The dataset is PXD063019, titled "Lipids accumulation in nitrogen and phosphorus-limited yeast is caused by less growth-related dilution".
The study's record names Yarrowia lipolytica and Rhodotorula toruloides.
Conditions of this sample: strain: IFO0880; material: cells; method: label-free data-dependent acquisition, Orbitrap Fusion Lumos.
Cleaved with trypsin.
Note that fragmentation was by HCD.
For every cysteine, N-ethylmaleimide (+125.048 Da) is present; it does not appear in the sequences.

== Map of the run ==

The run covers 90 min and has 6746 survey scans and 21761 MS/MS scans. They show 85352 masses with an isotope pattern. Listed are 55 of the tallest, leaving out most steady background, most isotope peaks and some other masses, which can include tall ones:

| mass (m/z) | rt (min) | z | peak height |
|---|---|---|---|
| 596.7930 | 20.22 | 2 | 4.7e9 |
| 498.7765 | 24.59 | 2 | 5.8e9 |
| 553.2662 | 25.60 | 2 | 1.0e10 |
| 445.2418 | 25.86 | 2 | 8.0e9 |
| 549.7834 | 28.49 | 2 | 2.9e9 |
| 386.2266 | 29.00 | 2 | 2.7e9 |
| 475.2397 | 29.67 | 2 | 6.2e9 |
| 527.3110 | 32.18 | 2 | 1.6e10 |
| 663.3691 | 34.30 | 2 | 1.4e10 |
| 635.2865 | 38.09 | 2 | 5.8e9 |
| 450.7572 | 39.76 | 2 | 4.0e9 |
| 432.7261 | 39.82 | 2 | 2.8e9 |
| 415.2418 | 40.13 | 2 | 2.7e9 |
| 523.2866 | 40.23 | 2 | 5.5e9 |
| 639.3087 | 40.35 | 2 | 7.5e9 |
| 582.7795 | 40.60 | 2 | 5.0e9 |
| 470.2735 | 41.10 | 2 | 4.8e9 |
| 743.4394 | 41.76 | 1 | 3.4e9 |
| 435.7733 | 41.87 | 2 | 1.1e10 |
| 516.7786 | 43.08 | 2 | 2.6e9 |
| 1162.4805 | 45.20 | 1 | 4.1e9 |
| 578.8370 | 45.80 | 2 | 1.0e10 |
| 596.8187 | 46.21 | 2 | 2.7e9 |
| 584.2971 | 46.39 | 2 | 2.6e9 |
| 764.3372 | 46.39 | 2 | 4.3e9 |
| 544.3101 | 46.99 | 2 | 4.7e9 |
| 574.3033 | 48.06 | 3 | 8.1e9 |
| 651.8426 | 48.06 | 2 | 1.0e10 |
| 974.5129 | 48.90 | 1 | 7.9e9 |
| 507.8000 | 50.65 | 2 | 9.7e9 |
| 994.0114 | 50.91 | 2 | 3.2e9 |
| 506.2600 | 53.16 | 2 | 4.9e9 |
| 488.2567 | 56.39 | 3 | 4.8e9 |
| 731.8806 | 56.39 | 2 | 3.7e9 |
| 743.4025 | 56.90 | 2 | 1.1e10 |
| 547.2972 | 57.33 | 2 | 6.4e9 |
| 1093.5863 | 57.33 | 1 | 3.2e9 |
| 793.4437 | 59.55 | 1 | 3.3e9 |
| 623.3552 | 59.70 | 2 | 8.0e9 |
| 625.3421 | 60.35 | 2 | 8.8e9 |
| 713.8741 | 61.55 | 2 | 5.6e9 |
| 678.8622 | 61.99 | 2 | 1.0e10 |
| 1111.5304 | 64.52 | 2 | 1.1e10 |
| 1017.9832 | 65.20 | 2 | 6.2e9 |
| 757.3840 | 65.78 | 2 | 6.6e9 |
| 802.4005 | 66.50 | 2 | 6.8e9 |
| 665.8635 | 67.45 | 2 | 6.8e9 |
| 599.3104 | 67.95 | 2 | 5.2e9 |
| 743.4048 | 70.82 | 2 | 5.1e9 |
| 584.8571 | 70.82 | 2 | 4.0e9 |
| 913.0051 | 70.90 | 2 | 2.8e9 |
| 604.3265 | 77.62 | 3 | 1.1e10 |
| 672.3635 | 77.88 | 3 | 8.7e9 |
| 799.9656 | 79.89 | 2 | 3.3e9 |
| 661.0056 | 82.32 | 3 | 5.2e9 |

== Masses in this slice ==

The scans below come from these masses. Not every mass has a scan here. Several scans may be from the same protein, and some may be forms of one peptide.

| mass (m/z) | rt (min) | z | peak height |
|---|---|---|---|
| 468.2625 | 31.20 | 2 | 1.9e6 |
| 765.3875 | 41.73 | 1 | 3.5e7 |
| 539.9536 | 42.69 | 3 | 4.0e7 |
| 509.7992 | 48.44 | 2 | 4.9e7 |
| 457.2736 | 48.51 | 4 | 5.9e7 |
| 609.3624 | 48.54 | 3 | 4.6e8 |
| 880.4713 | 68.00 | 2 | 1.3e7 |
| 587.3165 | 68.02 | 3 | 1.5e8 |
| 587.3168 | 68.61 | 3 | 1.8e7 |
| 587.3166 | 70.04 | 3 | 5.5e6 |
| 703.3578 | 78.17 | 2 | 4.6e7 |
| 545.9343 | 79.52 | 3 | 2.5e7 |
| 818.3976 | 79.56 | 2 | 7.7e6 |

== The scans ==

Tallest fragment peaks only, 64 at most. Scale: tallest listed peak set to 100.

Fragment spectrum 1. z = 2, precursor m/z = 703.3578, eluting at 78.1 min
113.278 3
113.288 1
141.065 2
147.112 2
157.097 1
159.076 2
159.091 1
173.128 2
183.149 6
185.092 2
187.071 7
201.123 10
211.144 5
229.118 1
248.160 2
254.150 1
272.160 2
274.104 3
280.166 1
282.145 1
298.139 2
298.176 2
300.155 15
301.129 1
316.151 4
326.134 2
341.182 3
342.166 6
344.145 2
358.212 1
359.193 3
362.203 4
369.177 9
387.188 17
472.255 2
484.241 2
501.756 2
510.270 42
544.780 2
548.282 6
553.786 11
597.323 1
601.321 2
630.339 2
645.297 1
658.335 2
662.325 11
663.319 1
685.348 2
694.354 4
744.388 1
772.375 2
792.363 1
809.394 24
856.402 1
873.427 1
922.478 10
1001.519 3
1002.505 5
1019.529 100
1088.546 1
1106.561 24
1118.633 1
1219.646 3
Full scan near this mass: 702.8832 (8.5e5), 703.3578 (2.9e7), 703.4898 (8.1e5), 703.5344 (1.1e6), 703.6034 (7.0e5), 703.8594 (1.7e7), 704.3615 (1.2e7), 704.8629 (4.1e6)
Explained peaks: 147.11 y1, 157.10 int(SP-CO), 159.08 a2, 159.09 imm W, 173.13 int(LS-CO), 183.15 int(PL-CO), 185.09 int(SP), 187.07 b2, 201.12 int(LS), 211.14 int(PL), 229.12 int(DL), 248.16 y2, 272.16 a3, 280.17 int(LSP-H2O), 282.15 b3-H2O, 298.14 int(DLS-H2O), 298.18 int(LSP), 300.16 b3, 301.13 int(NW), 316.15 int(DLS), 358.21 int(PLF), 359.19 a4, 362.20 y3, 369.18 b4-H2O, 387.19 b4, 472.26 int(PLFN), 484.24 b5, 501.76 y8-NH3++, 510.27 y8++, 544.78 y9-H2O++, 548.28 y4, 553.79 y9++, 597.32 b6, 601.32 y10-H2O++, 645.30 y5-NH3, 658.34 int(PLFNW), 662.33 y5, 694.35 precursor-H2O++, 744.39 b7, 772.38 int(PLFNWN), 792.36 y6-NH3, 809.39 y6, 922.48 y7, 1001.52 y8-H2O, 1002.51 y8-NH3, 1019.53 y8, 1088.55 y9-H2O, 1106.56 y9, 1219.65 y10
Top candidate: ADLSPLFNWNTK (confidence 99%)
Protein: Signal peptidase complex subunit 3 (SPC3, Q6C4R5, Yarrowia lipolytica)

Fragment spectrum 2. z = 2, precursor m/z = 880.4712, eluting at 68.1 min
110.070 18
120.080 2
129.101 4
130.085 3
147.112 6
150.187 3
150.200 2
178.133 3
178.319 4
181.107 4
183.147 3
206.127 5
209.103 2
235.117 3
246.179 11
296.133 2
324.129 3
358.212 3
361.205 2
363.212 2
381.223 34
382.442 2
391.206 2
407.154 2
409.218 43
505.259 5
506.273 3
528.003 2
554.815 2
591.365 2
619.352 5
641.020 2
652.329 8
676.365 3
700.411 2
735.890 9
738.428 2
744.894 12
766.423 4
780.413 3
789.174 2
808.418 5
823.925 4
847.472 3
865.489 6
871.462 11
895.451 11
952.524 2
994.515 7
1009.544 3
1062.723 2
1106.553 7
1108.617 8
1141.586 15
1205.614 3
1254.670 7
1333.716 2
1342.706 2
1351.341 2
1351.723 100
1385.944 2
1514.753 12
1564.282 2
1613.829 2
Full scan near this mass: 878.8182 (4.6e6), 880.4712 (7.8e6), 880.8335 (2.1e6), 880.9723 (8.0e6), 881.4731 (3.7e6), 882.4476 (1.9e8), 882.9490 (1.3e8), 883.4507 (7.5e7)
Explained peaks: 110.07 imm H, 120.08 imm F, 129.10 y1-H2O, 130.09 y1-NH3, 147.11 y1, 181.11 int(AH-CO), 209.10 int(AH), 235.12 int(HP), 246.18 y2, 296.13 int(SAH), 358.21 int(PIF), 361.21 y3, 381.22 a4, 391.21 b4-H2O, 407.15 int(FSGD), 409.22 b4, 505.26 y5, 506.27 b5, 554.82 b11++, 619.35 b6, 652.33 y6, 676.37 y13++, 735.89 y14-H2O++, 738.43 a7, 744.89 y14++, 766.42 b7, 780.41 y15++, 808.42 y8, 823.93 y16++, 847.47 b8-H2O, 865.49 b8, 871.46 precursor-H2O++, 895.45 y9, 952.52 b9, 994.52 y10, 1009.54 b10, 1108.62 b11, 1141.59 y11, 1254.67 y12, 1333.72 y13-H2O, 1342.71 b13, 1351.72 y13, 1514.75 b15, 1613.83 b16
Top candidate: LSAHPIFVSGVFSGDVK (confidence 99%)
Protein: Large ribosomal subunit protein mL44 (FGENESH: predicted gene_4.149, A0A0K3CD55)

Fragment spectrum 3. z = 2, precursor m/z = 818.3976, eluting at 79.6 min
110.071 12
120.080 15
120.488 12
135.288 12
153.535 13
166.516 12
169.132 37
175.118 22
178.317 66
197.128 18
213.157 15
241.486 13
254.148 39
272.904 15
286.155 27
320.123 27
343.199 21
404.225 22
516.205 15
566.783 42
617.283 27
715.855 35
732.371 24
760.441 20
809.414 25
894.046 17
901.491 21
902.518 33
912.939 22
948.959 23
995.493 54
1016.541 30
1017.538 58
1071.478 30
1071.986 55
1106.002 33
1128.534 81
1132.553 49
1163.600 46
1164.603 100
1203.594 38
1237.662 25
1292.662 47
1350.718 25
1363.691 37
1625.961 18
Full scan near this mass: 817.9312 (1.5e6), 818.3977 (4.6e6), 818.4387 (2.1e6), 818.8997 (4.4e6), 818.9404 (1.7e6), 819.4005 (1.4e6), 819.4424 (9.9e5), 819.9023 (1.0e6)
Explained peaks: 110.07 imm H, 120.08 imm F, 175.12 y1, 320.12 b3, 566.78 y9++, 732.37 y12++, 809.41 y7, 995.49 y8, 1132.55 y9, 1203.59 y10
Top candidate: GDFLAHWTELSGFR (confidence 99%)
Protein: Probable enoyl-CoA hydratase, mitochondrial (FGENESH: predicted gene_6.291, A0A0K3CEY6)
Probably co-isolated: ATVAQFDAAELITQR (2+), giving 343.20 b4, 404.23 y3, 1016.54 y9, 1163.60 y10

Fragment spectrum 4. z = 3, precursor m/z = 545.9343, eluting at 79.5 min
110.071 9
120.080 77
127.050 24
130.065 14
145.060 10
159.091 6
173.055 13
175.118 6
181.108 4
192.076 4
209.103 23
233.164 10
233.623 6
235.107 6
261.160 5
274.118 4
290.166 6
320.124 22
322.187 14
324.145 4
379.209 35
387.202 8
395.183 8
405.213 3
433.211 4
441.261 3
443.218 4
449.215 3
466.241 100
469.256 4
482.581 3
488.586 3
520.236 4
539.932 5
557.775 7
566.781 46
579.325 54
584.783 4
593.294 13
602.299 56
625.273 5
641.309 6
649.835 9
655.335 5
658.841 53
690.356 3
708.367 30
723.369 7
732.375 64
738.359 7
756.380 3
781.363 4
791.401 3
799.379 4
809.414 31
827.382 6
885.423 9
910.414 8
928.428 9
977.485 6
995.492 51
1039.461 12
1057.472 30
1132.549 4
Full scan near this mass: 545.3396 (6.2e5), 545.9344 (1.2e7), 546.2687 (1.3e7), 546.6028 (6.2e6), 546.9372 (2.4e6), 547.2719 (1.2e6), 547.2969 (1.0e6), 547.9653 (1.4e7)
Same neutral mass as scan 3, at another charge and at about the same time. Shared peaks include that scan's b3, y1, y7, y8, y9, y9++ and y12++.
Explained peaks: 110.07 imm H, 120.08 imm F, 145.06 a2, 159.09 imm W, 173.06 b2, 175.12 y1, 181.11 int(AH-CO), 209.10 int(AH), 233.16 int(FL-CO), 233.62 y4++, 261.16 int(FL), 290.17 y5++, 320.12 b3, 322.19 y2, 324.15 int(HW), 379.21 y3, 395.18 int(AHW), 405.21 y7++, 433.21 b4, 449.22 y4-NH3, 466.24 y4, 469.26 int(FLAH), 488.59 y12+++, 520.24 b9-H2O++, 539.93 precursor-H2O+++, 557.78 y9-H2O++, 566.78 y9++, 579.33 y5, 593.29 y10-H2O++, 602.30 y10++, 641.31 b6, 649.84 y11-H2O++, 658.84 y11++, 690.36 y6-H2O, 708.37 y6, 723.37 y12-H2O++, 732.38 y12++, 791.40 y7-H2O, 809.41 y7, 827.38 b7, 910.41 b8-H2O, 928.43 b8, 977.49 y8-H2O, 995.49 y8, 1039.46 b9-H2O, 1057.47 b9, 1132.55 y9
Top candidate: GDFLAHWTELSGFR (confidence 99%)
Protein: Probable enoyl-CoA hydratase, mitochondrial (FGENESH: predicted gene_6.291, A0A0K3CEY6)

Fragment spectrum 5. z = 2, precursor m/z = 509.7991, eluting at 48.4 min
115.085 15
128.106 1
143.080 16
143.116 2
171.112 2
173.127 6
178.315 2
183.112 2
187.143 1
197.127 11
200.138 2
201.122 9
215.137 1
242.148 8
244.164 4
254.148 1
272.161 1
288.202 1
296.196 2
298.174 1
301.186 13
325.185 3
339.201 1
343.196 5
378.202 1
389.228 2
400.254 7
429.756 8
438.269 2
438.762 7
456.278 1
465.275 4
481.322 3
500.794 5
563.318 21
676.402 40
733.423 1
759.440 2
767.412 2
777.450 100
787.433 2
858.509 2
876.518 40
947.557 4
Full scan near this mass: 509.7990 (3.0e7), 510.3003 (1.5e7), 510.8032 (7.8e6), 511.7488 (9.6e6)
Explained peaks: 115.09 a2, 143.08 b2, 143.12 int(AV-CO), 171.11 int(AV), 173.13 int(VT-CO), 183.11 int(VT-H2O), 187.14 int(TL-CO), 197.13 int(TL-H2O), 201.12 int(VT), 215.14 int(TL), 242.15 b3, 244.16 y2, 254.15 int(VGP), 272.16 int(AVT), 301.19 y3, 325.19 b4-H2O, 343.20 b4, 378.20 int(TLY), 389.23 y7++, 400.25 y4, 429.76 y8-H2O++, 438.27 b5-H2O, 438.76 y8++, 456.28 b5, 465.28 y9-H2O++, 500.79 precursor-H2O++, 563.32 y5, 676.40 y6, 759.44 y7-H2O, 777.45 y7, 858.51 y8-H2O, 876.52 y8, 947.56 y9
Top candidate: AAVTLYVGPK (confidence 99%)
Protein: Large ribosomal subunit protein mL44 (FGENESH: predicted gene_4.149, A0A0K3CD55)

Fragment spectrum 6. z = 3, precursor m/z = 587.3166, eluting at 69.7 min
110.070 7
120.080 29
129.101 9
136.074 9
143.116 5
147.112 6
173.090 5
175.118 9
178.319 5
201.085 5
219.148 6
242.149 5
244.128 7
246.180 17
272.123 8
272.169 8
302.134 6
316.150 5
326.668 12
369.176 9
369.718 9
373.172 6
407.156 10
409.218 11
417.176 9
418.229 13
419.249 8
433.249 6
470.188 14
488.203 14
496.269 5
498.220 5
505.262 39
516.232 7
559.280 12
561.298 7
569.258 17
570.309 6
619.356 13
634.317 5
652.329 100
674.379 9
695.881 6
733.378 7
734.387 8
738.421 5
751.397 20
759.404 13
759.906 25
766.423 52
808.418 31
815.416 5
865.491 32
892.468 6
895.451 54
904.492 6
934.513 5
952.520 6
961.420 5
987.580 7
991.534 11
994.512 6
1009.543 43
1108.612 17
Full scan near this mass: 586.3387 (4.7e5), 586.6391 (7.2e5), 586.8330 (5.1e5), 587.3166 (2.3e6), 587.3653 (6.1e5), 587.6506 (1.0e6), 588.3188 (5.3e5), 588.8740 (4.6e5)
The same neutral mass as scan 2, in a different charge state, but 2 min later. Shared peaks include scan 2's b11, y1, y2, y5, y6, y8, y9 and y10.
Explained peaks: 110.07 imm H, 120.08 imm F, 129.10 y1-H2O, 147.11 y1, 244.13 y5-H2O++, 246.18 y2, 272.12 int(GDV), 326.67 y6++, 407.16 int(FSGD), 409.22 b4, 418.23 y4, 433.25 b8++, 496.27 b10-H2O++, 505.26 y5, 619.36 b6, 634.32 y6-H2O, 652.33 y6, 751.40 y7, 766.42 b7, 808.42 y8, 815.42 y16-NH3++, 865.49 b8, 895.45 y9, 934.51 b9-H2O, 952.52 b9, 991.53 b10-H2O, 994.51 y10, 1009.54 b10, 1108.61 b11
Top candidate: LSAHPIFVSGVFSGDVK (confidence 99%)
Protein: Large ribosomal subunit protein mL44 (FGENESH: predicted gene_4.149, A0A0K3CD55)

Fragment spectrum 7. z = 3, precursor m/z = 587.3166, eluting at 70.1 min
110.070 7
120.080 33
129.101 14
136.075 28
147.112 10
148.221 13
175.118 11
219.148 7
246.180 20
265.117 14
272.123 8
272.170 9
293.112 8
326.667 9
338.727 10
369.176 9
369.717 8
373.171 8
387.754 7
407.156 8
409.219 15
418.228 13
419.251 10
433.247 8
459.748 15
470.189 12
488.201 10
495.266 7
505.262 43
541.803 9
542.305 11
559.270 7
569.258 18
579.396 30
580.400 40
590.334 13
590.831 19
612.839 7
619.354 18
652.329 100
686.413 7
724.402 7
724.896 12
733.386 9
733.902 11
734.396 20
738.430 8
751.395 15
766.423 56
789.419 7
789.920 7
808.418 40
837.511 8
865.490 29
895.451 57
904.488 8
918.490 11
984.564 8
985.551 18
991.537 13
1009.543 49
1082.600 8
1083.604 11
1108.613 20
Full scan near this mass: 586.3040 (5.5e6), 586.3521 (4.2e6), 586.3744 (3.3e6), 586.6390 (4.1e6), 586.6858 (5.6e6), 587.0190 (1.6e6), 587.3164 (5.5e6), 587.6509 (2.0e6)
The same precursor as scan 6 and at about the same time. The peaks in common include that scan's y2, y4, y5, y6, y6++, y7, y8 and y9.
Explained peaks: 110.07 imm H, 120.08 imm F, 129.10 y1-H2O, 147.11 y1, 246.18 y2, 272.12 int(GDV), 326.67 y6++, 407.16 int(FSGD), 409.22 b4, 418.23 y4, 433.25 b8++, 505.26 y5, 619.35 b6, 652.33 y6, 733.39 y7-H2O, 738.43 a7, 751.40 y7, 766.42 b7, 808.42 y8, 865.49 b8, 895.45 y9, 991.54 b10-H2O, 1009.54 b10, 1108.61 b11
Top candidate: LSAHPIFVSGVFSGDVK (confidence 99%)
Protein: Large ribosomal subunit protein mL44 (FGENESH: predicted gene_4.149, A0A0K3CD55)

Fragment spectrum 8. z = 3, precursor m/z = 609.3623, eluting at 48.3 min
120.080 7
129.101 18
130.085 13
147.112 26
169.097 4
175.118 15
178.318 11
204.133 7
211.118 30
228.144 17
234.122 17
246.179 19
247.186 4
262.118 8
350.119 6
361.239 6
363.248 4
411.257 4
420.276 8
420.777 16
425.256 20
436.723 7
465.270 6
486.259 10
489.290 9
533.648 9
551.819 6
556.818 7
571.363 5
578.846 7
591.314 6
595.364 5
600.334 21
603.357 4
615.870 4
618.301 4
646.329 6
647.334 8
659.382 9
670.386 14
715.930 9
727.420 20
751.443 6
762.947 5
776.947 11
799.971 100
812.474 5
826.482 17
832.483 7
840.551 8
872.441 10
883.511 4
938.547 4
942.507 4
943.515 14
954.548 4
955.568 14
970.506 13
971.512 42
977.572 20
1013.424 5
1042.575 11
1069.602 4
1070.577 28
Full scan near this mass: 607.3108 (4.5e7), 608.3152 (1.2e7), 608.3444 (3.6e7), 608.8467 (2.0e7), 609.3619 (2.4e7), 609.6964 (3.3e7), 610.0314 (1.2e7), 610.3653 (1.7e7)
Explained peaks: 169.10 int(PA), 175.12 y1, 211.12 b2-NH3, 228.14 b2, 425.26 b8++, 465.27 b9-NH3++, 489.29 y9++, 533.65 y15+++, 578.85 b11++, 603.36 precursor-H2O+++, 615.87 y11++, 659.38 y12++, 670.39 y6, 715.93 y13++, 727.42 b14++, 751.44 y14++, 776.95 b15++, 799.97 y15++, 826.48 b16++, 832.48 b8-NH3, 977.57 y9
Top candidate: ARPAISPRPPIPAEVVR (confidence 99%)
Protein: Large ribosomal subunit protein mL44 (FGENESH: predicted gene_4.149, A0A0K3CD55)

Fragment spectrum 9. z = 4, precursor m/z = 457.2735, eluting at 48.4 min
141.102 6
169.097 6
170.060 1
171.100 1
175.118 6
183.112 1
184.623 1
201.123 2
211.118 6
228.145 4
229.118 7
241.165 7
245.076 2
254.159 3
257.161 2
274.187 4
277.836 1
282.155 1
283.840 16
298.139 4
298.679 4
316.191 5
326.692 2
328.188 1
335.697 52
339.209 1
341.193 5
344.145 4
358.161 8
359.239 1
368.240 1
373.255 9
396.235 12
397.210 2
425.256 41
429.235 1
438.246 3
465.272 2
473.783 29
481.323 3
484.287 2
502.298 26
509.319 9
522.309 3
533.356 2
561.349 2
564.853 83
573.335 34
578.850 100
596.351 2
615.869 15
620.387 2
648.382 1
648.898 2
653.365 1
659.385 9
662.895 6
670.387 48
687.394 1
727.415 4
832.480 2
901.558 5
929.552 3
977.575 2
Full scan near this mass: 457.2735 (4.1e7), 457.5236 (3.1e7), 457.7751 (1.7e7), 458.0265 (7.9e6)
Same neutral mass as scan 8, in a different charge state and at about the same time. Recurring here: scan 8's b8++, b11++, b14++, y1, y6, y9, y11++ and y12++.
Explained peaks: 141.10 int(PA-CO), 169.10 int(PA), 175.12 y1, 183.11 int(IS-H2O), 201.12 int(IS), 211.12 b2-NH3, 228.15 b2, 229.12 int(EV), 254.16 int(RP), 257.16 y2-NH3, 274.19 y2, 283.84 b8+++, 298.14 int(PAE), 298.68 b6++, 316.19 b9+++, 326.69 y6-H2O++, 328.19 int(EVV), 335.70 y6++, 341.19 int(SPR), 368.24 a4, 373.26 y3, 396.24 b4, 397.21 int(PAEV), 425.26 b8++, 438.25 int(SPRP), 465.27 b9-NH3++, 473.78 b9++, 481.32 a5, 484.29 y4-H2O, 502.30 y4, 509.32 b5, 522.31 b10++, 561.35 int(PRPPI), 573.34 y5, 578.85 b11++, 596.35 b6, 615.87 y11++, 653.37 y6-NH3, 659.39 y12++, 662.90 b13++, 670.39 y6, 727.42 b14++, 832.48 b8-NH3, 977.58 y9
Top candidate: ARPAISPRPPIPAEVVR (confidence 99%)
Protein: Large ribosomal subunit protein mL44 (FGENESH: predicted gene_4.149, A0A0K3CD55)

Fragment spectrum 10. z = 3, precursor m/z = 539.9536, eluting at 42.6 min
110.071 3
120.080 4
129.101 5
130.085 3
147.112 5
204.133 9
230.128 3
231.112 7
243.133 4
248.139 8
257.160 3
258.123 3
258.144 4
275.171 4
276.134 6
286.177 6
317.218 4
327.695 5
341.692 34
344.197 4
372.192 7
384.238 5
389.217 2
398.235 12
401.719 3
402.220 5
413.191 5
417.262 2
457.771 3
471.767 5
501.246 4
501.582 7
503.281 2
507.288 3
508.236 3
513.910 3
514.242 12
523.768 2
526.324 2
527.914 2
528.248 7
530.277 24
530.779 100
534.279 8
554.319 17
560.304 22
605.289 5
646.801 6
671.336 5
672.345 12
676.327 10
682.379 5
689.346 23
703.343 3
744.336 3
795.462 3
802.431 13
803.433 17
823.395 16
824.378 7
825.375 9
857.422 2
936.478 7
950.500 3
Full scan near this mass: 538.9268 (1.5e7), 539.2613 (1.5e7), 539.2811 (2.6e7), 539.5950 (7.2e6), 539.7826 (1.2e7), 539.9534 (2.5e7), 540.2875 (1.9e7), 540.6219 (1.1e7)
Explained peaks: 110.07 imm H, 120.08 imm F, 129.10 y1-H2O, 130.09 y1-NH3, 147.11 y1, 257.16 y2-H2O, 258.14 y2-NH3, 275.17 y2, 341.69 b5++, 372.19 y3-H2O, 389.22 int(QLF), 398.24 b6++, 413.19 int(FHQ), 417.26 b3, 471.77 b7++, 507.29 b8++, 523.77 y9-H2O++, 526.32 a4, 534.28 precursor-NH3+++, 554.32 b4, 605.29 y5, 672.35 b11++, 676.33 y6, 682.38 b5, 795.46 b6, 823.40 y7, 936.48 y8
Top candidate: RLFHQLFATNDQK (confidence 99%)
Protein: Probable enoyl-CoA hydratase, mitochondrial (FGENESH: predicted gene_6.291, A0A0K3CEY6)

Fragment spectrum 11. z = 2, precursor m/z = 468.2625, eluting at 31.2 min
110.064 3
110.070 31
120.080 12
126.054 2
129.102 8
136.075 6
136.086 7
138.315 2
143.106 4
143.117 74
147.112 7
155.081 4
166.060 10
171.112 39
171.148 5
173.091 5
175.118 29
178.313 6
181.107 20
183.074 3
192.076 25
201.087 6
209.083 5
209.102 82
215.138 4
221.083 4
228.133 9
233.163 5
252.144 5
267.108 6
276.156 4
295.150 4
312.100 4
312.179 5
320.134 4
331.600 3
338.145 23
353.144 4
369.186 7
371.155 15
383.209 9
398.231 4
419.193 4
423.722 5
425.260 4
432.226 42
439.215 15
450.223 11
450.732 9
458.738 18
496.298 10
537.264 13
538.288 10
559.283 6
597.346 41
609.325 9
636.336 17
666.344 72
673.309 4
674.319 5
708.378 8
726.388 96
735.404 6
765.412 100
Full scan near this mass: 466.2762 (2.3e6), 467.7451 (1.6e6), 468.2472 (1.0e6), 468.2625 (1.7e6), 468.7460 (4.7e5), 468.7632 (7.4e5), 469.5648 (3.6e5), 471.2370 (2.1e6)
Explained peaks: 129.10 y1-H2O, 136.08 imm Y, 143.12 a2, 147.11 y1, 171.11 b2, 228.13 int(VGA), 276.16 y2, 383.21 y7++, 439.22 y3, 538.29 y4, 609.33 y5, 666.34 y6, 765.41 y7
Top candidate: AVVGAVYQ(deam)K (confidence 99%)
Protein: Large ribosomal subunit protein mL44 (FGENESH: predicted gene_4.149, A0A0K3CD55)

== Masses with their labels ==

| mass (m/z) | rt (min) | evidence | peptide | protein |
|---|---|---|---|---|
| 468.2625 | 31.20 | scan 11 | AVVGAVYQ(deam)K | Large ribosomal subunit protein mL44 (A0A0K3CD55) |
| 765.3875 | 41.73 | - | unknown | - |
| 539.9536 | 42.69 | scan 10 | RLFHQLFATNDQK | Probable enoyl-CoA hydratase, mitochondrial (A0A0K3CEY6) |
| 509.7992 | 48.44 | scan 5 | AAVTLYVGPK | Large ribosomal subunit protein mL44 (A0A0K3CD55) |
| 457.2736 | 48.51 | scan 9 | ARPAISPRPPIPAEVVR | Large ribosomal subunit protein mL44 (A0A0K3CD55) |
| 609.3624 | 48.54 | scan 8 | ARPAISPRPPIPAEVVR | Large ribosomal subunit protein mL44 (A0A0K3CD55) |
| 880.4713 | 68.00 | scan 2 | LSAHPIFVSGVFSGDVK | Large ribosomal subunit protein mL44 (A0A0K3CD55) |
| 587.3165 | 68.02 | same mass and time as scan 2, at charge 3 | LSAHPIFVSGVFSGDVK | Large ribosomal subunit protein mL44 (A0A0K3CD55) |
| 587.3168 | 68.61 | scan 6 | LSAHPIFVSGVFSGDVK | Large ribosomal subunit protein mL44 (A0A0K3CD55) |
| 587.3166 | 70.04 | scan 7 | LSAHPIFVSGVFSGDVK | Large ribosomal subunit protein mL44 (A0A0K3CD55) |
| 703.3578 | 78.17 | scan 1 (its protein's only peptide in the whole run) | ADLSPLFNWNTK | SPC3 (rests on one peptide) |
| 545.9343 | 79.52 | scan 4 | GDFLAHWTELSGFR | Probable enoyl-CoA hydratase, mitochondrial (A0A0K3CEY6) |
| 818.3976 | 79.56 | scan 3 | GDFLAHWTELSGFR | Probable enoyl-CoA hydratase, mitochondrial (A0A0K3CEY6) |

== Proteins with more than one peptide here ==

- Scans 2, 5, 6, 7, 8, 9 and 11: 4 peptides of Large ribosomal subunit protein mL44 (FGENESH: predicted gene_4.149, A0A0K3CD55). These scans cover residues 58-74, 254-263, 355-363 and 434-450 of its 510 residues.
- Scans 3, 4 and 10: 2 peptides of Probable enoyl-CoA hydratase, mitochondrial (FGENESH: predicted gene_6.291, A0A0K3CEY6). These scans cover residues 115-128 and 262-274 of its 291 residues.